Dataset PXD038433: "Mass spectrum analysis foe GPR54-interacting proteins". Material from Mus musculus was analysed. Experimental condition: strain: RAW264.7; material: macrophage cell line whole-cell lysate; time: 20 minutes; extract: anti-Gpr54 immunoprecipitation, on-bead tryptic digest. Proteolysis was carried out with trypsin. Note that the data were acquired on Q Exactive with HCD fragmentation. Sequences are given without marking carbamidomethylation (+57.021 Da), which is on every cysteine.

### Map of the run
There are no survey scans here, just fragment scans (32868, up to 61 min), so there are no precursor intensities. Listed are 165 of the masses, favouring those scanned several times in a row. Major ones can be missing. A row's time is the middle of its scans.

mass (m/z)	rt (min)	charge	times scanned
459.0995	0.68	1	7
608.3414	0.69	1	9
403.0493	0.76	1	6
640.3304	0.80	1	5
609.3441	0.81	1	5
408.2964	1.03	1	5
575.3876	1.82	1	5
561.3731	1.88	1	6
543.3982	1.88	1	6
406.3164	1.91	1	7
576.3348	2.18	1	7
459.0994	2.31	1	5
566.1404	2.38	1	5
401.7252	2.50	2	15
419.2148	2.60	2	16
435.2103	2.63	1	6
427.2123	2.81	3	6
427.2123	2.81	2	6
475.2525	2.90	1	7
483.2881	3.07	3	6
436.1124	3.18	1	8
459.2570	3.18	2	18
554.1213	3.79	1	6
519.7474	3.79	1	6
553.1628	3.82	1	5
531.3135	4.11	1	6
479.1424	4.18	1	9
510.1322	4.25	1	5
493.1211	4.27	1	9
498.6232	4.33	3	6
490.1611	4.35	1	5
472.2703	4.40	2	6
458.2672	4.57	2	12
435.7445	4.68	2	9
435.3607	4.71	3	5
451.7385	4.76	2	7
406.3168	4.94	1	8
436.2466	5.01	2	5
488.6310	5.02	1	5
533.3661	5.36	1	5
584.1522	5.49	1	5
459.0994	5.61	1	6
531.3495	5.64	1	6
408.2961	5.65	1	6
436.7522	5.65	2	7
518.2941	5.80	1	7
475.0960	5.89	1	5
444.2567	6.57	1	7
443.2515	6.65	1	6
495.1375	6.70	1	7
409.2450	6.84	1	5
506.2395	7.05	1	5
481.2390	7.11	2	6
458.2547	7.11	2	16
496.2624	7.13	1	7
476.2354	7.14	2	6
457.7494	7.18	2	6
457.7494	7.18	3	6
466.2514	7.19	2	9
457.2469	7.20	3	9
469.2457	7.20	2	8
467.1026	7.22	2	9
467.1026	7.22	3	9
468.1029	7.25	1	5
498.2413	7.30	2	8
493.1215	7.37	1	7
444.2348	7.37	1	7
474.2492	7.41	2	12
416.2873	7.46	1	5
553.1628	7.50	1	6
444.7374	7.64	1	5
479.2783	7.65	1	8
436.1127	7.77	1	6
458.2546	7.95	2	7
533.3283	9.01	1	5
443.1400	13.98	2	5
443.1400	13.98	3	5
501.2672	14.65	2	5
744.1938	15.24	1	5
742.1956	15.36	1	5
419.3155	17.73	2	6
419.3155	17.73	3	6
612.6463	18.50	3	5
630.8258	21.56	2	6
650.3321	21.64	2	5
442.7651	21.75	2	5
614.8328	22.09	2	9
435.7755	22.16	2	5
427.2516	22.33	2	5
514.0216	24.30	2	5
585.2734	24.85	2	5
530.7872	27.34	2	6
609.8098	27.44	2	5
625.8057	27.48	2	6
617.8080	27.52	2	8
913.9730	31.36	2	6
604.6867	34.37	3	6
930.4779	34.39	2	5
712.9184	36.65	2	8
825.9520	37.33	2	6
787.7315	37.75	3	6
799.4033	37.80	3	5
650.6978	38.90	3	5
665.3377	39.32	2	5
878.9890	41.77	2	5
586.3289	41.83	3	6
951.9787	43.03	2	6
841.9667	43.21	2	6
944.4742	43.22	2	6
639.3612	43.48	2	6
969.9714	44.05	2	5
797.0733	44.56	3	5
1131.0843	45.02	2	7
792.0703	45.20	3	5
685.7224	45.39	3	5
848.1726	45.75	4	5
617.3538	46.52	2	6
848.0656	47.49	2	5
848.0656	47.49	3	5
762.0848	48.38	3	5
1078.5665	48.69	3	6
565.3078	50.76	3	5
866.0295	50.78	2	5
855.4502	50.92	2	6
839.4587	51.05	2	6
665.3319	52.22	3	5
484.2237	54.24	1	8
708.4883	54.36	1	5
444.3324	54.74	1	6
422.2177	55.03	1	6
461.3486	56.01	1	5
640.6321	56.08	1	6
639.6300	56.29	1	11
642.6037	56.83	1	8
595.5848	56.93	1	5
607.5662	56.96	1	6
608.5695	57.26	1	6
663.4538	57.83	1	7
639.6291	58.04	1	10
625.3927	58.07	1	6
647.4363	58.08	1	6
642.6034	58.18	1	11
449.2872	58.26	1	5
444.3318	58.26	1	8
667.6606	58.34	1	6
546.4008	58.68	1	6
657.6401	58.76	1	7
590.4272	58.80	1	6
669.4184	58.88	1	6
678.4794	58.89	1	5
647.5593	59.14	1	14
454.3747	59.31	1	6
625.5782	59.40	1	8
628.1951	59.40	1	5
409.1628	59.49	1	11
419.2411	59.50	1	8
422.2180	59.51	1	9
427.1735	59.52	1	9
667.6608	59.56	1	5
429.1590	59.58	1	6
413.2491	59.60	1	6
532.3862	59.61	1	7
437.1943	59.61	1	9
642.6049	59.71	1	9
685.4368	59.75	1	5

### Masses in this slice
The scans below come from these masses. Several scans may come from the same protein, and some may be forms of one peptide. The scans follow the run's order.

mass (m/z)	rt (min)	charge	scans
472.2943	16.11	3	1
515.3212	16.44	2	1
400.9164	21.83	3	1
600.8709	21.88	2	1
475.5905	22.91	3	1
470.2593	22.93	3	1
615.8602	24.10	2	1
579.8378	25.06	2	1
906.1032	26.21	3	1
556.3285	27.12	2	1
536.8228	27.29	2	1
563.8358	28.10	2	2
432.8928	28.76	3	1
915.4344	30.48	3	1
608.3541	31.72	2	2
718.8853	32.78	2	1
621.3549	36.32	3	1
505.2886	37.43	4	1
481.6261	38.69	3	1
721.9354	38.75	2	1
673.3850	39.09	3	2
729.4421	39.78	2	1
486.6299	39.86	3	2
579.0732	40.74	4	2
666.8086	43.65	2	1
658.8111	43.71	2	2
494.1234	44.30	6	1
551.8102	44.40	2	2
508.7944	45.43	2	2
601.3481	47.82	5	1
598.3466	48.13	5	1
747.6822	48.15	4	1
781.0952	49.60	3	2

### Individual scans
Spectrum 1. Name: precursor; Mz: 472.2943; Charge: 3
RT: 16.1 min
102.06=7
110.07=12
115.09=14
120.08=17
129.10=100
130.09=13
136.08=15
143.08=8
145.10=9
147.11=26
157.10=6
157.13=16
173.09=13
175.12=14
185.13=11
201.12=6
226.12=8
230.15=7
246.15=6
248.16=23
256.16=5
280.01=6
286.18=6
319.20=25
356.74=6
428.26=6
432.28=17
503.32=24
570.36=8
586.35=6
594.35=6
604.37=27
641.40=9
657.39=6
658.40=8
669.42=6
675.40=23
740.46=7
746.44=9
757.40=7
Explained peaks: 129.10: y1-H2O, 604.37: y6, 147.11: y1, 319.20: y3, 503.32: y5, 675.40: y7, 248.16: y2, 432.28: y4, 157.13: AL-CO internal, 115.09: AA-CO internal, 130.09: y1-NH3, 173.09: AT internal, 185.13: AL internal, 145.10: AT-CO internal, 746.44: y8, 143.08: AA internal, 658.40: y13²⁺, 102.06: imm. E, 740.46: b7, 230.15: y2-H2O, 669.42: b6, 657.39: y7-H2O, 286.18: TAL internal, 586.35: y6-H2O, 594.35: y12²⁺, 256.16: ALA internal
Top hit: VKKLEAAATALATK (confident, 99%)
From: Large ribosomal subunit protein uL4 (Rpl4, Q9D8E6)

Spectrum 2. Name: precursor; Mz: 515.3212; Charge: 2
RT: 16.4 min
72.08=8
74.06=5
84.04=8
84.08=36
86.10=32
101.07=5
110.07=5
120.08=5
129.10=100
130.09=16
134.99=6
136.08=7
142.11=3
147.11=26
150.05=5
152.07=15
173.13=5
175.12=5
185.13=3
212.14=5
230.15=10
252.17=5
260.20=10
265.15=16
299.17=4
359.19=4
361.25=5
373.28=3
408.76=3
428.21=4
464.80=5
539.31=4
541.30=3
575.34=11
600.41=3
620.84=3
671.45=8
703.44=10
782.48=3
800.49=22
Explained peaks: 129.10: y1-H2O, 84.08: imm. K-NH3, 86.10: imm. L/I, 147.11: y1, 800.49: y7, 265.15: b5²⁺, 130.09: y1-NH3, 230.15: b2, 260.20: y2, 72.08: imm. V, 84.04: imm. E-H2O, 671.45: y6, 74.06: a1, 212.14: b2-H2O, 101.07: imm. Q, 464.80: y8²⁺, 359.19: b3, 299.17: AVQ internal, 428.21: EAVQ internal, 373.28: y3, 782.48: y7-H2O, 600.41: y5
Top hit: TKEAVQLLK (confident, 99%)
From: Large ribosomal subunit protein uL4 (Rpl4, Q9D8E6)

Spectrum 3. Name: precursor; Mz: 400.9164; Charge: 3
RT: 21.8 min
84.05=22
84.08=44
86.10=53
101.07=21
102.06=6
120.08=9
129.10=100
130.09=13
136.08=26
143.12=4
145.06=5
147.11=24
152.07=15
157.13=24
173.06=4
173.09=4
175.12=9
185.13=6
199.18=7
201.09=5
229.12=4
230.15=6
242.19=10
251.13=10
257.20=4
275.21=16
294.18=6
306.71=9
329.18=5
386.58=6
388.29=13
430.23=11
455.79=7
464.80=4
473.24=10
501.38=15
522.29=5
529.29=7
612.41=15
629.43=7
Explained peaks: 129.10: y1-H2O, 86.10: imm. L/I, 84.08: imm. K-NH3, 147.11: y1, 84.05: imm. E-H2O, 101.07: imm. Q, 275.21: y2, 501.38: y4, 612.41: y5-NH3, 388.29: y3, 130.09: y1-NH3, 473.24: b4, 306.71: y5-NH3²⁺, 455.79: y8-H2O²⁺, 629.43: y5, 102.06: imm. E, 145.06: b1, 329.18: KEA internal, 464.80: y8²⁺, 257.20: y2-H2O
Top hit: [Carbamyl]-TKEAVQLLKK (probable, 85%); alternatively something else (unlikely, 15%)
From: Large ribosomal subunit protein uL4 (Rpl4, Q9D8E6)

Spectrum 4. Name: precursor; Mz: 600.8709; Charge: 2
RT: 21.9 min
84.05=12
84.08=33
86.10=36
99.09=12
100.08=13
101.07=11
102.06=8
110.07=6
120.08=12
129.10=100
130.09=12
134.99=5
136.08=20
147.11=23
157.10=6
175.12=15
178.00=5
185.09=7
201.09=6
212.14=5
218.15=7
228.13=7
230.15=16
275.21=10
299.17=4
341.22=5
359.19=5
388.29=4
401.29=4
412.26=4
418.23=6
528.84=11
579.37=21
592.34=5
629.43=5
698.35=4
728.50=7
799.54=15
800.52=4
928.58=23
The same neutral mass as scan 3, in a different charge state and at about the same time. The peaks in common include scan 3's y1, y2, y3 and y5.
Explained peaks: 129.10: y1-H2O, 86.10: imm. L/I, 84.08: imm. K-NH3, 928.58: y8, 147.11: y1, 799.54: y7, 84.05: imm. E-H2O, 130.09: y1-NH3, 528.84: y9²⁺, 101.07: imm. Q, 275.21: y2, 102.06: imm. E, 728.50: y6, 341.22: VQL internal, 629.43: y5, 299.17: AVQ internal, 388.29: y3, 412.26: AVQL internal
Top hit: [Carbamyl]-TKEAVQLLKK (probable, 90%)
From: Large ribosomal subunit protein uL4 (Rpl4, Q9D8E6)

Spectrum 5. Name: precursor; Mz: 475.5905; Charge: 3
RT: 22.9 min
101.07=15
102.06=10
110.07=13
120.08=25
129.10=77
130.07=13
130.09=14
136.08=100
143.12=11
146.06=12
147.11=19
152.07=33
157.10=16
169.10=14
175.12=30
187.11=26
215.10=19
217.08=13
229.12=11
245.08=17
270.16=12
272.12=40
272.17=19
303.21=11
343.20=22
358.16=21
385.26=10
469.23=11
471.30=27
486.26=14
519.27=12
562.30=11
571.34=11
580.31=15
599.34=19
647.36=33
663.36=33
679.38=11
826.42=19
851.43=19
Explained peaks: 136.08: imm. Y, 129.10: y1-H2O, 663.36: y5, 358.16: LDE internal, 826.42: y6, 599.34: b5, 147.11: y1, 130.09: y1-NH3, 486.26: b4, 469.23: b4-NH3, 571.34: a5, 303.21: y2, 102.06: imm. E
Top hit: KLDELYGTW[Oxidation]RK (likely, 70%); alternatively something else (unlikely, 30%)
From: Large ribosomal subunit protein uL4 (Rpl4, Q9D8E6), if the peptide is right

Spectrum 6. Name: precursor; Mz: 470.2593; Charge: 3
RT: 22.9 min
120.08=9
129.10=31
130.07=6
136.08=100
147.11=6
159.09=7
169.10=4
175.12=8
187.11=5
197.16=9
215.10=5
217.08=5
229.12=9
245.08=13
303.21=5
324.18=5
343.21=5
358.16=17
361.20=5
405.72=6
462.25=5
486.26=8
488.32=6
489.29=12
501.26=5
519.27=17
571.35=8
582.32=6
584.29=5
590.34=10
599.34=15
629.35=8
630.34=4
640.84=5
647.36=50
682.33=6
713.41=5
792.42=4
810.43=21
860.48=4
Explained peaks: 136.08: imm. Y, 647.36: y5, 129.10: y1-H2O, 810.43: y6, 358.16: LDE internal, 599.34: b5, 245.08: DE internal, 489.29: y3, 590.34: y4, 229.12: LD internal, 486.26: b4, 571.35: a5, 629.35: y5-H2O, 159.09: imm. W, 582.32: b5-NH3, 405.72: y6²⁺, 147.11: y1, 217.08: DE-CO internal, 324.18: y5²⁺, 303.21: y2, 501.26: GTWR internal, 640.84: y10²⁺, 584.29: y9²⁺, 792.42: y6-H2O, 630.34: y5-NH3
Top hit: KLDELYGTWRK (confident, 99%)
From: Large ribosomal subunit protein uL4 (Rpl4, Q9D8E6)

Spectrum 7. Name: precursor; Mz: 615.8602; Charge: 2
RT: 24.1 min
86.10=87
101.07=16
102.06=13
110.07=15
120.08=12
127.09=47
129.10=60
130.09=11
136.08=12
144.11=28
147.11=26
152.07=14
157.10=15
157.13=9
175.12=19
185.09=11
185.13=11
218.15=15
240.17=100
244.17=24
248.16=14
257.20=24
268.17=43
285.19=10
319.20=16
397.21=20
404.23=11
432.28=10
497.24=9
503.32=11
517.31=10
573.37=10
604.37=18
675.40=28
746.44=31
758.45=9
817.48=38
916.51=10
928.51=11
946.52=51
Against scan 1, the neutral mass is about 184.16 Da lighter. Recurring here: scan 1's y1, y2, y3, y4, y5, y6, y7 and y8.
Explained peaks: 86.10: imm. L/I, 129.10: y1-H2O, 946.52: y10, 268.17: b2-NH3, 817.48: y9, 746.44: y8, 144.11: a1, 675.40: y7, 147.11: y1, 257.20: a2, 397.21: b3-NH3, 604.37: y6, 319.20: y3, 248.16: y2, 102.06: imm. E, 130.09: y1-NH3, 928.51: y10-H2O, 503.32: y5, 185.13: AL internal, 432.28: y4, 285.19: b2, 157.13: AL-CO internal
Top hit: K[Carbamyl]LEAAATALATK (possible, 55%); alternatively [Carbamyl]-KLEAAATALATK (unlikely, 30%); alternatively something else (unlikely, 15%)
The peaks do not settle the modification site.
From: Large ribosomal subunit protein uL4 (Rpl4, Q9D8E6)

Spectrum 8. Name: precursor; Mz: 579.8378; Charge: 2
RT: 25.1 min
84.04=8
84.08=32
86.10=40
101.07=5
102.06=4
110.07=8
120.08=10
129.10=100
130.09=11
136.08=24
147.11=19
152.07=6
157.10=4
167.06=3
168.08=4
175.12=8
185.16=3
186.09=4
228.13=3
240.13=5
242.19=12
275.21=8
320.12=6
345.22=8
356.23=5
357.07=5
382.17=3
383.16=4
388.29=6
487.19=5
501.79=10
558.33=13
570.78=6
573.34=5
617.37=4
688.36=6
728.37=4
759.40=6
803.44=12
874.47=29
Explained peaks: 129.10: a1, 86.10: imm. L/I, 84.08: imm. K-NH3, 874.47: y7, 147.11: y1, 242.19: IK internal, 803.44: y6, 130.09: y1-NH3, 501.79: y8²⁺, 275.21: y2, 388.29: y3, 487.19: AWND internal, 356.23: b3, 617.37: y5, 157.10: b1
Top hit: [Carbamyl]-LKAWNDIKK (probable, 90%)
From: Large ribosomal subunit protein uL4 (Rpl4, Q9D8E6)

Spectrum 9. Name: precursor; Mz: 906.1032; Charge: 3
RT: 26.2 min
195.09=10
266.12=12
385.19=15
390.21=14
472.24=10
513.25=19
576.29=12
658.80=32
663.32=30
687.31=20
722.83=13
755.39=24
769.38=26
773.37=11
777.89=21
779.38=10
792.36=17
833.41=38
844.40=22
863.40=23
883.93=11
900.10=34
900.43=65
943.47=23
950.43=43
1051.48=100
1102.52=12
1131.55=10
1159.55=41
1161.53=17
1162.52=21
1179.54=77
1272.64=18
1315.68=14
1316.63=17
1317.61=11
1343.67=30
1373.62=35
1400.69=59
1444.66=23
Explained peaks: 1051.48: y10, 1179.54: y11, 900.43: prec-NH3³⁺, 1400.69: b13, 950.43: y9, 1159.55: b10, 833.41: b15²⁺, 1373.62: y13, 900.10: prec-H2O³⁺, 658.80: y12²⁺, 663.32: y6, 1343.67: b12, 769.38: b14²⁺, 1444.66: y14, 863.40: y8, 943.47: b8, 844.40: b7, 1162.52: y11-NH3, 687.31: y13²⁺, 513.25: b4, 1272.64: b11, 1161.53: y11-H2O, 792.36: y7, 385.19: b3, 390.21: y4, 1315.68: a12, 722.83: y14²⁺, 1102.52: y21²⁺, 576.29: y5, 266.12: HQ internal, 773.37: b6, 883.93: b16²⁺, 195.09: GH internal, 472.24: b8²⁺, 779.38: y15²⁺
Top hit: NNRQPYAVSELAGHQTSAESWGTGR (confident, 99%)
From: Large ribosomal subunit protein uL4 (Rpl4, Q9D8E6)

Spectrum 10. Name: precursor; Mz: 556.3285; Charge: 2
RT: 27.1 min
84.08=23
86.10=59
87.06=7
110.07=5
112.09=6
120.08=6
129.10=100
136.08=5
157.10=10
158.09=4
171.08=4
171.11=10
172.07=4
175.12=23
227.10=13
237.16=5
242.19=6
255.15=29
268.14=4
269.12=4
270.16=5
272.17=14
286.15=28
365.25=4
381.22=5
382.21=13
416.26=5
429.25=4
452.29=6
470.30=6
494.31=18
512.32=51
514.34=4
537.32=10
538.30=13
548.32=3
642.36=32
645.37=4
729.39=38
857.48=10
Explained peaks: 86.10: imm. L/I, 729.39: y6, 642.36: y5, 286.15: y2-NH3, 84.08: imm. K-NH3, 175.12: y1, 857.48: y7, 470.30: b4, 112.09: imm. R-NH3, 452.29: b4-H2O, 416.26: y3, 237.16: b2-H2O, 429.25: y7²⁺, 158.09: y1-NH3, 365.25: b3-H2O
Top hit: [Formyl]-ILKSPEIQR (probable, 85%); alternatively something else (unlikely, 15%)
From: Large ribosomal subunit protein uL4 (Rpl4, Q9D8E6)

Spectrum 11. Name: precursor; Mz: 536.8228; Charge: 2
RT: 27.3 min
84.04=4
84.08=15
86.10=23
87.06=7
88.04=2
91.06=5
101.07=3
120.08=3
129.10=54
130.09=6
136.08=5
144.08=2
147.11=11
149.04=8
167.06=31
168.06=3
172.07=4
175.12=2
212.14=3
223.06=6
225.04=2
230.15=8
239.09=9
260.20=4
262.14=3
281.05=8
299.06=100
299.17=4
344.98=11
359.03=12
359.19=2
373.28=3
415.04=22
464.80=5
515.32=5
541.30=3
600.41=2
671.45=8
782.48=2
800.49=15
Compared with scan 2, this peptide measures about 43.00 Da heavier. The peaks in common include that scan's y1, y2, y3, y5, y6, y7 and y8²⁺.
Explained peaks: 129.10: y1-H2O, 86.10: imm. L/I, 84.08: imm. K-NH3, 800.49: y7, 147.11: y1, 671.45: y6, 130.09: y1-NH3, 464.80: y8²⁺, 260.20: y2, 84.04: imm. E-H2O, 373.28: y3, 101.07: imm. Q, 782.48: y7-H2O, 600.41: y5
Top hit: [Carbamyl]-TKEAVQLLK (probable, 85%); alternatively something else (unlikely, 15%)
From: Large ribosomal subunit protein uL4 (Rpl4, Q9D8E6)

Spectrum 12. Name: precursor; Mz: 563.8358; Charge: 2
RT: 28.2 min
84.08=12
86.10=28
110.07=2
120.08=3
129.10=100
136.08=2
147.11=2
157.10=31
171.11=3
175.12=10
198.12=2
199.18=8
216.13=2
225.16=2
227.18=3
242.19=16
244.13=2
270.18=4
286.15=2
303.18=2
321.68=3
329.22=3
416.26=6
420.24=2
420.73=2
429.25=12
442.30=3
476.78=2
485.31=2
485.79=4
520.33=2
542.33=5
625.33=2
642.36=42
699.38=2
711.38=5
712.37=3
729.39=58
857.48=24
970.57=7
Against scan 10, the neutral mass is about 15.01 Da heavier. The peaks in common include that scan's y1, y3, y5, y6, y7 and y7²⁺. Shifted by that mass: that scan's b4 to 485.31.
Explained peaks: 129.10: a1, 729.39: y6, 642.36: y5, 157.10: b1, 86.10: imm. L/I, 857.48: y7, 242.19: a2, 84.08: imm. K-NH3, 429.25: y7²⁺, 175.12: y1, 970.57: y8, 416.26: y3, 711.38: y6-H2O, 485.79: y8²⁺, 270.18: b2, 321.68: y5²⁺, 712.37: y6-NH3, 329.22: LKS internal, 216.13: KS internal, 420.73: y7-NH3²⁺, 485.31: b4, 198.12: KS-H2O internal, 420.24: y7-H2O²⁺, 303.18: y2, 286.15: y2-NH3, 625.33: y5-NH3
Top hit: [Carbamyl]-ILKSPEIQR (probable, 90%)
From: Large ribosomal subunit protein uL4 (Rpl4, Q9D8E6)

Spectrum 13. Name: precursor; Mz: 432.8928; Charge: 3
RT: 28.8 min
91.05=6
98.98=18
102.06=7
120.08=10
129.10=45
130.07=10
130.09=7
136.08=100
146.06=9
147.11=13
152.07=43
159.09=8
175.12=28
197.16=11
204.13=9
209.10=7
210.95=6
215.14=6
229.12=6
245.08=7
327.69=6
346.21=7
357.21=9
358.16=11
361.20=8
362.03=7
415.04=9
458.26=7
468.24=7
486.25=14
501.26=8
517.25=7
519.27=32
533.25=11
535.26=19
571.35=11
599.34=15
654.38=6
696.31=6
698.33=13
Explained peaks: 136.08: imm. Y, 175.12: y1, 535.26: y4, 599.34: b5, 698.33: y5, 358.16: LDE internal, 571.35: a5, 357.21: b3, 159.09: imm. W, 468.24: b4-H2O, 517.25: y4-H2O, 102.06: imm. E
Top hit: KLDELYGTW[Oxidation]R (possible, 45%); alternatively something else (possible, 55%)
From: Large ribosomal subunit protein uL4 (Rpl4, Q9D8E6), if the peptide is right

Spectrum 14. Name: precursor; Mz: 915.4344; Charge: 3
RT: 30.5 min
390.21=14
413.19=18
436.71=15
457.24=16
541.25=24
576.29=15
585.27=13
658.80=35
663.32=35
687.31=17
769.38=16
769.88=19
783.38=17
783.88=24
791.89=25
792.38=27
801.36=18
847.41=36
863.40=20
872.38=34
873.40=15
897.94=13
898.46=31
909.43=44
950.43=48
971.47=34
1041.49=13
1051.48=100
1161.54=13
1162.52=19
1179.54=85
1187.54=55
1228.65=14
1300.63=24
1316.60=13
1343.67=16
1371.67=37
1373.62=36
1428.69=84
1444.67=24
Relative to scan 9, the neutral mass is about 27.99 Da heavier. The peaks in common include that scan's y8, y9, y10, y11, y12²⁺, y13, y13²⁺ and y14. Moved by the same mass: scan 9's b3 to 413.19, b4 to 541.25, b6 to 801.36, b8 to 971.47, b10 to 1187.54.
Explained peaks: 1051.48: y10, 1179.54: y11, 1428.69: b13, 1187.54: b10, 950.43: y9, 909.43: prec-H2O³⁺, 1371.67: b12, 1373.62: y13, 847.41: b15²⁺, 658.80: y12²⁺, 663.32: y6, 971.47: b8, 783.88: b14²⁺ 13C, 1300.63: b11, 541.25: b4, 1444.67: y14, 863.40: y8, 1162.52: y11-NH3, 413.19: b3, 801.36: b6, 783.38: b14²⁺, 687.31: y13²⁺, 1343.67: a12, 436.71: b7²⁺, 576.29: y5, 390.21: y4, 1316.60: y12, 1161.54: y11-H2O, 897.94: b16²⁺, 585.27: b10-H2O²⁺, 1041.49: b19²⁺
Top hit: [Formyl]-NNRQPYAVSELAGHQTSAESWGTGR (probable, 85%); alternatively something else (unlikely, 15%)
From: Large ribosomal subunit protein uL4 (Rpl4, Q9D8E6)

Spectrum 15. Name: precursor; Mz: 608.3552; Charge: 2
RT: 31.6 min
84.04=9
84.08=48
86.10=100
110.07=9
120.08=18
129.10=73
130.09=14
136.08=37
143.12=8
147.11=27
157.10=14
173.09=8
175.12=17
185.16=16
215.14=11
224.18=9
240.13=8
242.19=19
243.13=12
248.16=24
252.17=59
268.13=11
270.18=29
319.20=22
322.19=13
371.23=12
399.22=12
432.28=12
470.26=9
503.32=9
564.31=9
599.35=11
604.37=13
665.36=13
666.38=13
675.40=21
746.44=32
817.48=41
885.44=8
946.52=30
Against scan 1, this peptide measures about 199.17 Da lighter. The peaks in common include that scan's y1, y2, y3, y4, y5, y6, y7 and y8. Shifted by that mass: that scan's b6 to 470.26 (b4 here).
Explained peaks: 86.10: imm. L/I, 129.10: a1, 252.17: b2-H2O, 84.08: imm. K-NH3, 817.48: y9, 746.44: y8, 946.52: y10, 270.18: b2, 147.11: y1, 248.16: y2, 319.20: y3, 675.40: y7, 242.19: a2, 157.10: b1, 130.09: y1-NH3, 604.37: y6, 399.22: b3, 432.28: y4, 243.13: LE internal, 371.23: a3, 215.14: LE-CO internal, 599.35: prec-H2O²⁺, 503.32: y5, 470.26: b4, 84.04: imm. E-H2O, 173.09: AT internal
Top hit: [Formyl]-KLEAAATALATK (probable, 85%); alternatively K[Formyl]LEAAATALATK (unlikely, 5%)
The peaks do not settle the modification site.
From: Large ribosomal subunit protein uL4 (Rpl4, Q9D8E6)

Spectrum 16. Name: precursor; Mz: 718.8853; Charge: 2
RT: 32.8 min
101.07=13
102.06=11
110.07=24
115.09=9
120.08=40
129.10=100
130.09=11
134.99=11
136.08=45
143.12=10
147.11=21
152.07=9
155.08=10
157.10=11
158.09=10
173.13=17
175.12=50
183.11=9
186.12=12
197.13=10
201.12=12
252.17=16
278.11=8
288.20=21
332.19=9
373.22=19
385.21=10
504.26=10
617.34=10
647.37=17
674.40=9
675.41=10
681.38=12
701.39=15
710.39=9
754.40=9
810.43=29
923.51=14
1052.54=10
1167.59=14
Relative to scan 6, the neutral mass is about 28.00 Da heavier. Recurring here: that scan's y1, y5 and y6.
Explained peaks: 129.10: a1, 136.08: imm. Y, 810.43: y6, 147.11: y1, 647.37: y5, 252.17: b2-H2O, 1167.59: y9, 923.51: y7, 157.10: b1, 130.09: y1-NH3, 102.06: imm. E, 1052.54: y8, 385.21: b3
Top hit: [Formyl]-KLDELYGTWRK (possible, 60%); alternatively K[Formyl]LDELYGTWRK (unlikely, 20%); alternatively something else (unlikely, 20%)
The peaks do not settle the modification site.
From: Large ribosomal subunit protein uL4 (Rpl4, Q9D8E6), if the peptide is right

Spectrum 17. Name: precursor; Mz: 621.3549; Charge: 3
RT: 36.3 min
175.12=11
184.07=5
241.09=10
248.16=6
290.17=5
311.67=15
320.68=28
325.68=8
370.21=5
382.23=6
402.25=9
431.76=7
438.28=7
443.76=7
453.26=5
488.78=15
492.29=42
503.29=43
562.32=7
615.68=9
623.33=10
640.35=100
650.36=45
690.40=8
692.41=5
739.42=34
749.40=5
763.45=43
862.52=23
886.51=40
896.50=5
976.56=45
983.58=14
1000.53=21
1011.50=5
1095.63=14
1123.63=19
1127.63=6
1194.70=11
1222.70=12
Explained peaks: 640.35: y5, 650.36: b6, 976.56: b9, 763.45: b7, 503.29: y4, 739.42: y6, 320.68: y5²⁺, 862.52: b8, 1000.53: y8, 1123.63: b10, 311.67: y5-H2O²⁺, 488.78: b9²⁺, 1095.63: a10, 1222.70: b11, 175.12: y1, 1194.70: a11, 623.33: y5-NH3, 615.68: prec-NH3³⁺, 402.25: y3, 325.68: b6²⁺, 431.76: b8²⁺, 562.32: b10²⁺, 438.28: b4, 382.23: b7²⁺, 692.41: PIRPDI internal, 370.21: y6²⁺
Top hit: APIRPDIVNFVHTNLR (confident, 99%)
From: Large ribosomal subunit protein uL4 (Rpl4, Q9D8E6)

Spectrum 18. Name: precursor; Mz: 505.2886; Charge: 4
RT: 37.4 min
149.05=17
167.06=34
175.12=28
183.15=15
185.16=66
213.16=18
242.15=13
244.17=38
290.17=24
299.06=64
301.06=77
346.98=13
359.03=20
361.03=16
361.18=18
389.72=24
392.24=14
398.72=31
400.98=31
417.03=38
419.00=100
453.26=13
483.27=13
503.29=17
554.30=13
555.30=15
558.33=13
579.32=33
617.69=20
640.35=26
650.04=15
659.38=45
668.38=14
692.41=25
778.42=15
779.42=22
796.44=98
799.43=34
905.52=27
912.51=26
Explained peaks: 796.44: y6, 659.38: y5, 579.32: PIRPD internal, 398.72: y6²⁺, 692.41: PIRPDI internal, 389.72: y6-H2O²⁺, 779.42: y6-NH3, 361.18: VNF internal, 778.42: y6-H2O, 558.33: y4
Top hit: APIRPDIVNFVHTNLRK[Formyl] (unlikely, 30%); alternatively something else (likely, 70%)
From: Large ribosomal subunit protein uL4 (Rpl4, Q9D8E6), if the peptide is right

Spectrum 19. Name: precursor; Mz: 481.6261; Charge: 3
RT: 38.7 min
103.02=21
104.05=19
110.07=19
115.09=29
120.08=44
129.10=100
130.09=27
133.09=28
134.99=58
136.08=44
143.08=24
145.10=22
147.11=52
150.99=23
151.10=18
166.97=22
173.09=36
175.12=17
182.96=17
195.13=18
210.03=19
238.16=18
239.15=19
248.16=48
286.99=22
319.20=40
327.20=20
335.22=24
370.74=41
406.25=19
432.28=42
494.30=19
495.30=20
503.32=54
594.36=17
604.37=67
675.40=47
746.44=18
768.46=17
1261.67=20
Against scan 1, this peptide measures about 28.00 Da heavier. The peaks in common include scan 1's y1, y2, y3, y4, y5, y6, y7 and y8. Shifted by that mass: that scan's b7 to 768.46.
Explained peaks: 129.10: y1-H2O, 604.37: y6, 503.32: y5, 147.11: y1, 248.16: y2, 675.40: y7, 432.28: y4, 319.20: y3, 130.09: y1-NH3, 151.10: y3-H2O²⁺, 238.16: b2-H2O, 746.44: y8, 768.46: b7
Top hit: [Formyl]-VKKLEAAATALATK (possible, 55%); alternatively VK[Formyl]KLEAAATALATK (unlikely, 15%); alternatively VKK[Formyl]LEAAATALATK (unlikely, 10%); alternatively something else (unlikely, 20%)
The peaks do not settle the modification site.
From: Large ribosomal subunit protein uL4 (Rpl4, Q9D8E6), if the peptide is right

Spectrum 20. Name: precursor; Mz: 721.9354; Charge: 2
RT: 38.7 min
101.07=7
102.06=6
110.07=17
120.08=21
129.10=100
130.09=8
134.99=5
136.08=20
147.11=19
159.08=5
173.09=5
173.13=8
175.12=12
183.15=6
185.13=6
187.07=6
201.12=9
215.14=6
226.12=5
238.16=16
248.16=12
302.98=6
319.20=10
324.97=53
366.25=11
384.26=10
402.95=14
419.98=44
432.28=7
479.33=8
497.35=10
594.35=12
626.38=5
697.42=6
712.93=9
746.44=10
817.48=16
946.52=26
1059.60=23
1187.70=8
Compared with scan 1, the neutral mass is about 28.00 Da heavier. The peaks in common include scan 1's y1, y2, y3, y4, y8 and y12²⁺. Moved by the same mass: that scan's b6 to 697.42.
Explained peaks: 129.10: y1-H2O, 946.52: y10, 1059.60: y11, 147.11: y1, 238.16: b2-H2O, 817.48: y9, 594.35: y12²⁺, 248.16: y2, 366.25: b3-H2O, 497.35: b4, 319.20: y3, 746.44: y8, 384.26: b3, 712.93: prec-H2O²⁺, 130.09: y1-NH3, 479.33: b4-H2O, 1187.70: y12, 432.28: y4, 697.42: b6, 102.06: imm. E, 626.38: b5
Top hit: [Formyl]-VKKLEAAATALATK (likely, 75%); alternatively VK[Formyl]KLEAAATALATK (unlikely, 10%); alternatively something else (unlikely, 15%)
The peaks do not settle the modification site.
From: Large ribosomal subunit protein uL4 (Rpl4, Q9D8E6)

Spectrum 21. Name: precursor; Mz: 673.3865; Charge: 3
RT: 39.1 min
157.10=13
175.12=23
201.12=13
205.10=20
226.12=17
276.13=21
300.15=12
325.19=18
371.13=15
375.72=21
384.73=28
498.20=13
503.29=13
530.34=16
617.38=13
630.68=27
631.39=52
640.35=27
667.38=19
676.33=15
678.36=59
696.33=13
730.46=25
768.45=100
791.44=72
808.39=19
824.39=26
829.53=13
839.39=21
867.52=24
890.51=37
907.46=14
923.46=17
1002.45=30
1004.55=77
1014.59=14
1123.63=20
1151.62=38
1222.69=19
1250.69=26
Explained peaks: 768.45: y6, 1004.55: b9, 791.44: b7, 678.36: b6, 631.39: y5, 1151.62: b10, 890.51: b8, 384.73: y6²⁺, 1250.69: b11, 867.52: y7, 375.72: y6-H2O²⁺, 1123.63: a10, 667.38: prec-H2O³⁺, 1222.69: a11, 530.34: y4, 1014.59: y8
Top hit: [Formyl]-APIRPDIVNFVHTNLRK (likely, 75%); alternatively something else (unlikely, 25%)
From: Large ribosomal subunit protein uL4 (Rpl4, Q9D8E6), if the peptide is right

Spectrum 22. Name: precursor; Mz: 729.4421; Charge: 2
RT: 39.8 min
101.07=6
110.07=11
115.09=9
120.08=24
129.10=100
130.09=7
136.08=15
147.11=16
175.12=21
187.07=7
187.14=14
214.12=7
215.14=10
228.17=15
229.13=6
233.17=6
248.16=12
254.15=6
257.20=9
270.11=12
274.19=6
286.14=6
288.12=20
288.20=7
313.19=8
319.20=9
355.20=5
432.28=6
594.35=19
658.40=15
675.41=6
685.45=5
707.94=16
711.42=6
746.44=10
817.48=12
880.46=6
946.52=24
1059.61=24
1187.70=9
Relative to scan 1, the neutral mass is about 43.01 Da heavier. Recurring here: scan 1's y1, y2, y3, y4, y7, y8, y12²⁺ and y13²⁺.
Explained peaks: 129.10: y1-H2O, 946.52: y10, 1059.61: y11, 594.35: y12²⁺, 147.11: y1, 658.40: y13²⁺, 248.16: y2, 817.48: y9, 746.44: y8, 1187.70: y12, 319.20: y3, 115.09: a1, 130.09: y1-NH3, 214.12: AAA internal, 254.15: b2-NH3, 675.41: y7, 432.28: y4
Top hit: [Carbamyl]-VKKLEAAATALATK (probable, 90%)
From: Large ribosomal subunit protein uL4 (Rpl4, Q9D8E6)

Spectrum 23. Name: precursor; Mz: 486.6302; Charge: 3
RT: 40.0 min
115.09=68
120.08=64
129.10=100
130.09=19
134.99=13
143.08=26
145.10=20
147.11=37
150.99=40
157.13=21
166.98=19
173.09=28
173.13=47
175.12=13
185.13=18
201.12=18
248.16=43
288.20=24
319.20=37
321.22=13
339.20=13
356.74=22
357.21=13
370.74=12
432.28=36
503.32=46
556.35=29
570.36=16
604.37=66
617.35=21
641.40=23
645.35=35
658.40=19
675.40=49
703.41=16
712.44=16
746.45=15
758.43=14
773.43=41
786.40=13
Same neutral mass as scan 22, in a different charge state and at about the same time. The peaks in common include scan 22's y1, y2, y3, y4, y7, y8 and y13²⁺.
Explained peaks: 129.10: y1-H2O, 115.09: a1, 604.37: y6, 675.40: y7, 503.32: y5, 248.16: y2, 147.11: y1, 319.20: y3, 432.28: y4, 173.09: AT internal, 143.08: b1, 641.40: b5, 157.13: AL-CO internal, 145.10: AT-CO internal, 130.09: y1-NH3, 658.40: y13²⁺, 185.13: AL internal, 712.44: b6, 746.45: y8
Top hit: [Carbamyl]-VKKLEAAATALATK (likely, 70%); alternatively VK[Carbamyl]KLEAAATALATK (unlikely, 10%); alternatively VKK[Carbamyl]LEAAATALATK (unlikely, 5%); alternatively something else (unlikely, 15%)
The peaks do not settle the modification site.
From: Large ribosomal subunit protein uL4 (Rpl4, Q9D8E6)

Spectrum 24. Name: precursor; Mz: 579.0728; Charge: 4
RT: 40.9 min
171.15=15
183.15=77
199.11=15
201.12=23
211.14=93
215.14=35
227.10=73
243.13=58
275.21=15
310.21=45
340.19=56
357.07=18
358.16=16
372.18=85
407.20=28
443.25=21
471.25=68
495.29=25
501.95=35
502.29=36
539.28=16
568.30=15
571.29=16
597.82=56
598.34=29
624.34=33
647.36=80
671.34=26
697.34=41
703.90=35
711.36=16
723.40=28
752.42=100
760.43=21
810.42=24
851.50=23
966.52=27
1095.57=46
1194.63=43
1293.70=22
Explained peaks: 752.42: y13²⁺, 211.14: LP internal, 372.18: b3, 647.36: y11²⁺, 183.15: LP-CO internal, 227.10: PE internal, 471.25: b4, 243.13: b2, 340.19: PEL internal, 597.82: y10²⁺, 1095.57: y9, 310.21: PLV internal, 1194.63: y10, 697.34: b6, 502.29: y13³⁺ 13C, 501.95: y13³⁺, 703.90: y12²⁺, 215.14: a2, 624.34: y5, 723.40: y6, 966.52: y8, 495.29: y4, 810.42: b7, 851.50: y7, 1293.70: y11, 358.16: EEV internal, 539.28: y9-H2O²⁺, 568.30: b5, 199.11: PE-CO internal, 275.21: y2
Top hit: IEEVPELPLVVEDKVEGYKK (confident, 99%)
From: Large ribosomal subunit protein uL4 (Rpl4, Q9D8E6)

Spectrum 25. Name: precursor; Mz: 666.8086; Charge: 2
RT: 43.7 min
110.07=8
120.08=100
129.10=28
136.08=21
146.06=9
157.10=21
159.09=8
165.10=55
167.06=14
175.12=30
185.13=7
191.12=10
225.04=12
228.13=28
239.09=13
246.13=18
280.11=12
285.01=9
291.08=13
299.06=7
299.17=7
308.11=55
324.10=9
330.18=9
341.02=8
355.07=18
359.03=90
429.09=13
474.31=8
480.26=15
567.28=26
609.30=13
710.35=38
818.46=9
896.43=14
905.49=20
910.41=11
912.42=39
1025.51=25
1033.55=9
Explained peaks: 120.08: imm. F, 308.11: b2, 912.42: y7, 710.35: y6, 175.12: y1, 1025.51: y8, 480.26: y4, 609.30: y5, 280.11: a2, 159.09: imm. W
Top hit: FCIW[Oxidation]TESAFR (likely, 75%); alternatively something else (unlikely, 25%)
From: Large ribosomal subunit protein uL4 (Rpl4, Q9D8E6), if the peptide is right

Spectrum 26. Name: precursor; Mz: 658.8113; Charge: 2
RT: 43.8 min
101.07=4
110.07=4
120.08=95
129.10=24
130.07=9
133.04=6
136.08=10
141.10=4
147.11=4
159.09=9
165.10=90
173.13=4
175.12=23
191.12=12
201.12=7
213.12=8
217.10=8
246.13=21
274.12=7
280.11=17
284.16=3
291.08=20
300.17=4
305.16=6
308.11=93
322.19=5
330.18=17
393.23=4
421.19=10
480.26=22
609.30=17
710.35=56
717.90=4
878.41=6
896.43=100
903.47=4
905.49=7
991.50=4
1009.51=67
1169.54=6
Explained peaks: 896.43: y7, 120.08: imm. F, 308.11: b2, 1009.51: y8, 710.35: y6, 175.12: y1, 480.26: y4, 246.13: CI-CO internal, 280.11: a2, 609.30: y5, 421.19: b3, 159.09: imm. W, 274.12: CI internal, 878.41: y7-H2O, 305.16: y2-NH3, 133.04: imm. C(cam), 1169.54: y9, 322.19: y2, 393.23: y3, 991.50: y8-H2O, 300.17: IW internal
Top hit: FCIWTESAFR (confident, 99%)
From: Large ribosomal subunit protein uL4 (Rpl4, Q9D8E6)

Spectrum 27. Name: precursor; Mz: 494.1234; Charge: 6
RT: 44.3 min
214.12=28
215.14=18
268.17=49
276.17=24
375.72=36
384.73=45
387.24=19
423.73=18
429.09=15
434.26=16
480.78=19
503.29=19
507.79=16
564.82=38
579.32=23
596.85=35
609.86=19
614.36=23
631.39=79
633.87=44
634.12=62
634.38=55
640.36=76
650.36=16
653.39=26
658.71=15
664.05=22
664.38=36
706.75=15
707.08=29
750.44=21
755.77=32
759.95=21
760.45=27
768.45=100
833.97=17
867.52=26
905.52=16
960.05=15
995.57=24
Explained peaks: 768.45: y6, 631.39: y5, 640.36: y16³⁺, 268.17: PAV internal, 384.73: y6²⁺, 564.82: y9²⁺, 375.72: y6-H2O²⁺, 664.38: y17³⁺ 13C, 755.77: y19³⁺, 707.08: y18³⁺ 13C, 214.12: b2, 867.52: y7, 995.57: y17²⁺, 276.17: FK internal, 614.36: y10²⁺, 579.32: b6-NH3, 664.05: y17³⁺, 750.44: y6-H2O, 215.14: TL internal, 434.26: y7²⁺, 507.79: y8²⁺, 960.05: y16²⁺, 706.75: y18³⁺
Top hit: NVTLPAVFKAPIRPDIVNFVHTNLRK (probable, 90%)
From: Large ribosomal subunit protein uL4 (Rpl4, Q9D8E6)

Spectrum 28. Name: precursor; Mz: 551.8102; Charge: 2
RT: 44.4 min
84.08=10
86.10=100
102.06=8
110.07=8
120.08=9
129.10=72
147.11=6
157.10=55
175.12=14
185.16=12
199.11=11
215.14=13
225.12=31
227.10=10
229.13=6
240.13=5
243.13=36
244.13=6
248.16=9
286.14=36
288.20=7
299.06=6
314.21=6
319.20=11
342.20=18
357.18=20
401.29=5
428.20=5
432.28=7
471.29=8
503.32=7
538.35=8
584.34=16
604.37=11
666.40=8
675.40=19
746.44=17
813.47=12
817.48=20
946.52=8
Relative to scan 22, this peptide measures about 355.26 Da lighter. The peaks in common include that scan's y1, y2, y3, y4, y7, y8, y9 and y10.
Explained peaks: 86.10: imm. L/I, 129.10: a1, 157.10: b1, 286.14: b2, 357.18: b3, 817.48: y9, 675.40: y7, 746.44: y8, 319.20: y3, 604.37: y6, 84.08: imm. K-NH3, 248.16: y2, 102.06: imm. E, 946.52: y10, 432.28: y4, 503.32: y5, 147.11: y1
Top hit: [Carbamyl]-LEAAATALATK (probable, 85%); alternatively something else (unlikely, 15%)
From: Large ribosomal subunit protein uL4 (Rpl4, Q9D8E6)

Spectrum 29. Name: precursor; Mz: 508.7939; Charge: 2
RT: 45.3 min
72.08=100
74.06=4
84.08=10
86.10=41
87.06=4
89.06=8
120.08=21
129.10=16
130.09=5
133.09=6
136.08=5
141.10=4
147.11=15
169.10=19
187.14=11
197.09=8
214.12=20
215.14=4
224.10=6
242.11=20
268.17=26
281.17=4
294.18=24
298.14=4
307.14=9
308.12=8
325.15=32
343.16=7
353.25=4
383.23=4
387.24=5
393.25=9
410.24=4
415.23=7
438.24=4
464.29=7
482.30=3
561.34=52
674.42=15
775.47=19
Explained peaks: 72.08: imm. V, 561.34: y5, 86.10: imm. L/I, 325.15: b3-H2O, 268.17: PAV internal, 294.18: y2, 120.08: imm. F, 242.11: b2, 214.12: a2, 169.10: PA internal, 775.47: y7, 129.10: y1-H2O, 147.11: y1, 674.42: y6, 187.14: TL-CO internal, 84.08: imm. K-NH3, 393.25: y3, 343.16: b3, 464.29: y4, 415.23: PAVF internal, 224.10: b2-H2O, 130.09: y1-NH3, 383.23: TLPA internal, 438.24: b4-H2O, 74.06: imm. T, 215.14: TL internal, 141.10: PA-CO internal, 281.17: y5²⁺, 87.06: imm. N
Top hit: [Formyl]-NVTLPAVFK (probable, 85%); alternatively something else (unlikely, 15%)
From: Large ribosomal subunit protein uL4 (Rpl4, Q9D8E6)

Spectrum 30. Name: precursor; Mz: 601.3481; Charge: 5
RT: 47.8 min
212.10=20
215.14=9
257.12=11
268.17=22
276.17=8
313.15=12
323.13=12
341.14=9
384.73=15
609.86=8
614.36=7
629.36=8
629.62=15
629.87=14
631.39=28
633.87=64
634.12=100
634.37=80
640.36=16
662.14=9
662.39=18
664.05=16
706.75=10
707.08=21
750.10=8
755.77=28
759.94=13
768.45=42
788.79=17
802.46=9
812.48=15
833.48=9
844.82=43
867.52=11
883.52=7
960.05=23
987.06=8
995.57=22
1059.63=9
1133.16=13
Explained peaks: 844.82: y22³⁺, 768.45: y6, 755.77: y19³⁺, 631.39: y5, 960.05: y16²⁺, 995.57: y17²⁺, 268.17: PAV internal, 707.08: y18³⁺ 13C, 788.79: y20³⁺, 664.05: y17³⁺, 384.73: y6²⁺, 812.48: y21³⁺, 1133.16: y19²⁺, 257.12: b2, 867.52: y7, 706.75: y18³⁺, 341.14: b3-NH3, 1059.63: y18²⁺, 215.14: TL internal, 276.17: FK internal, 987.06: y17-NH3²⁺, 614.36: y5-NH3
Top hit: [Carbamyl]-NVTLPAVFKAPIRPDIVNFVHTNLRK (unlikely, 30%); alternatively something else (likely, 70%)
From: Large ribosomal subunit protein uL4 (Rpl4, Q9D8E6), if the peptide is right

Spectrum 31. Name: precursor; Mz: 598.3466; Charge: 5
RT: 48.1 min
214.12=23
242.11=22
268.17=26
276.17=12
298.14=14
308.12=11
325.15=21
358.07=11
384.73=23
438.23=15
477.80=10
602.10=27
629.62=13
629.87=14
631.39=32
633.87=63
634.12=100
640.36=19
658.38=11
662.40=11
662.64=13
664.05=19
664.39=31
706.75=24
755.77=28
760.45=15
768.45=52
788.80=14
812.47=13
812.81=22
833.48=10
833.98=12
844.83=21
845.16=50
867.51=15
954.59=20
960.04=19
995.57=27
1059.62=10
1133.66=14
Explained peaks: 768.45: y6, 845.16: y22³⁺ 13C, 631.39: y5, 664.39: y17³⁺ 13C, 755.77: y19³⁺, 995.57: y17²⁺, 268.17: PAV internal, 706.75: y18³⁺, 214.12: a2, 384.73: y6²⁺, 812.81: y21³⁺ 13C, 242.11: b2, 844.83: y22³⁺, 325.15: b3-H2O, 664.05: y17³⁺, 960.04: y16²⁺, 867.51: y7, 438.23: b4-H2O, 788.80: y20³⁺, 812.47: y21³⁺, 276.17: FK internal, 1059.62: y18²⁺
Top hit: [Formyl]-NVTLPAVFKAPIRPDIVNFVHTNLRK (unlikely, 35%); alternatively something else (likely, 65%)
From: Large ribosomal subunit protein uL4 (Rpl4, Q9D8E6), if the peptide is right

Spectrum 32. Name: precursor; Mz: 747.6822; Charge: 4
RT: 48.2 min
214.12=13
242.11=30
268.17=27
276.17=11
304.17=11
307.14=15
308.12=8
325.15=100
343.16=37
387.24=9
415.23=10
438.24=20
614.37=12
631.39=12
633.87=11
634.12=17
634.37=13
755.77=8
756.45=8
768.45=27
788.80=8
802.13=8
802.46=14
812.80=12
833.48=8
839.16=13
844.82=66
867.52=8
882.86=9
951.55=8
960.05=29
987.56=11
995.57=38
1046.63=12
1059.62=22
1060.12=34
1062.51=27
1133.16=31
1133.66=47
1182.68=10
Explained peaks: 325.15: b3-H2O, 844.82: y22³⁺, 1133.66: y19²⁺ 13C, 995.57: y17²⁺, 343.16: b3, 1060.12: y18²⁺ 13C, 1133.16: y19²⁺, 242.11: b2, 960.05: y16²⁺, 268.17: PAV internal, 768.45: y6, 1059.62: y18²⁺, 438.24: b4-H2O, 214.12: a2, 614.37: y5-NH3, 631.39: y5, 987.56: b18²⁺, 276.17: FK internal, 415.23: PAVF internal, 1182.68: y20²⁺, 755.77: y19³⁺, 867.52: y7, 788.80: y20³⁺
Top hit: [Formyl]-NVTLPAVFKAPIRPDIVNFVHTNLRK (unlikely, 35%); alternatively something else (likely, 65%)
From: Large ribosomal subunit protein uL4 (Rpl4, Q9D8E6), if the peptide is right

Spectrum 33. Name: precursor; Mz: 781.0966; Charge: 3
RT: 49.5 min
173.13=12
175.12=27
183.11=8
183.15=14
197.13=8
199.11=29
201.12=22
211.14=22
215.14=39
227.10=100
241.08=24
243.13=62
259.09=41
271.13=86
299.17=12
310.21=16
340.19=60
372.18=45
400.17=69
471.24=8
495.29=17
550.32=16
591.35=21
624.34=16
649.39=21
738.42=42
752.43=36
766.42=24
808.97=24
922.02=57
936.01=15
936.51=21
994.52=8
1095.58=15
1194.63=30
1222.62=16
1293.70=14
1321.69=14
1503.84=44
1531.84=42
Explained peaks: none made
Top hit: unknown

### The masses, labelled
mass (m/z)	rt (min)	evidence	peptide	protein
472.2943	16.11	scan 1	VKKLEAAATALATK	Rpl4
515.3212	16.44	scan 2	TKEAVQLLK	Rpl4
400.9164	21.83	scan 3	[Carbamyl]-TKEAVQLLKK	Rpl4
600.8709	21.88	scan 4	[Carbamyl]-TKEAVQLLKK	Rpl4
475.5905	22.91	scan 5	KLDELYGTW[Oxidation]RK (uncertain)	Rpl4, if the peptide is right
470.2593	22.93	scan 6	KLDELYGTWRK	Rpl4
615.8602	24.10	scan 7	K[Carbamyl]LEAAATALATK (site uncertain)	Rpl4
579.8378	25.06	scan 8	[Carbamyl]-LKAWNDIKK	Rpl4
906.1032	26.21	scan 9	NNRQPYAVSELAGHQTSAESWGTGR	Rpl4
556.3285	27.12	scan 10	[Formyl]-ILKSPEIQR	Rpl4
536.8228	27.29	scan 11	[Carbamyl]-TKEAVQLLK	Rpl4
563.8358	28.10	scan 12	[Carbamyl]-ILKSPEIQR	Rpl4
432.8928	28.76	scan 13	KLDELYGTW[Oxidation]R (only a guess)	Rpl4, if the peptide is right
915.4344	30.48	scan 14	[Formyl]-NNRQPYAVSELAGHQTSAESWGTGR	Rpl4
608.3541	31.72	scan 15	[Formyl]-KLEAAATALATK (site uncertain)	Rpl4
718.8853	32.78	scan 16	[Formyl]-KLDELYGTWRK (uncertain)	Rpl4, if the peptide is right
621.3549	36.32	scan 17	APIRPDIVNFVHTNLR	Rpl4
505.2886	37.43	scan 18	APIRPDIVNFVHTNLRK[Formyl] (only a guess)	Rpl4, if the peptide is right
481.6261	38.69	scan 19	[Formyl]-VKKLEAAATALATK (uncertain)	Rpl4, if the peptide is right
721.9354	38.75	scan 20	[Formyl]-VKKLEAAATALATK (site uncertain)	Rpl4
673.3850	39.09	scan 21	[Formyl]-APIRPDIVNFVHTNLRK (uncertain)	Rpl4, if the peptide is right
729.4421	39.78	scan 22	[Carbamyl]-VKKLEAAATALATK	Rpl4
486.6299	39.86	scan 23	[Carbamyl]-VKKLEAAATALATK (site uncertain)	Rpl4
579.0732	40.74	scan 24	IEEVPELPLVVEDKVEGYKK	Rpl4
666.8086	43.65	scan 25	FCIW[Oxidation]TESAFR (uncertain)	Rpl4, if the peptide is right
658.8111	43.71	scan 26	FCIWTESAFR	Rpl4
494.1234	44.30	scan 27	NVTLPAVFKAPIRPDIVNFVHTNLRK	Rpl4
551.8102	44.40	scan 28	[Carbamyl]-LEAAATALATK	Rpl4
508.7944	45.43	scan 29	[Formyl]-NVTLPAVFK	Rpl4
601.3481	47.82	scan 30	[Carbamyl]-NVTLPAVFKAPIRPDIVNFVHTNLRK (only a guess)	Rpl4, if the peptide is right
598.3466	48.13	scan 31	[Formyl]-NVTLPAVFKAPIRPDIVNFVHTNLRK (only a guess)	Rpl4, if the peptide is right
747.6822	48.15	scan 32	[Formyl]-NVTLPAVFKAPIRPDIVNFVHTNLRK (only a guess)	Rpl4, if the peptide is right
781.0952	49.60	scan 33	not assigned	-

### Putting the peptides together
- Scans 1, 2, 3, 4, 6, 7, 8, 9, 10, 11, 12, 14, 15, 17, 20, 22, 23, 24, 26, 27, 28 and 29: 14 peptides of Large ribosomal subunit protein uL4 (Rpl4, Q9D8E6). These scans cover residues 21-71, 144-182, 249-269, 292-300 and 351-364 of its 419 residues. Scans 5, 13, 16, 18, 19, 21, 25, 30, 31 and 32 may belong here too.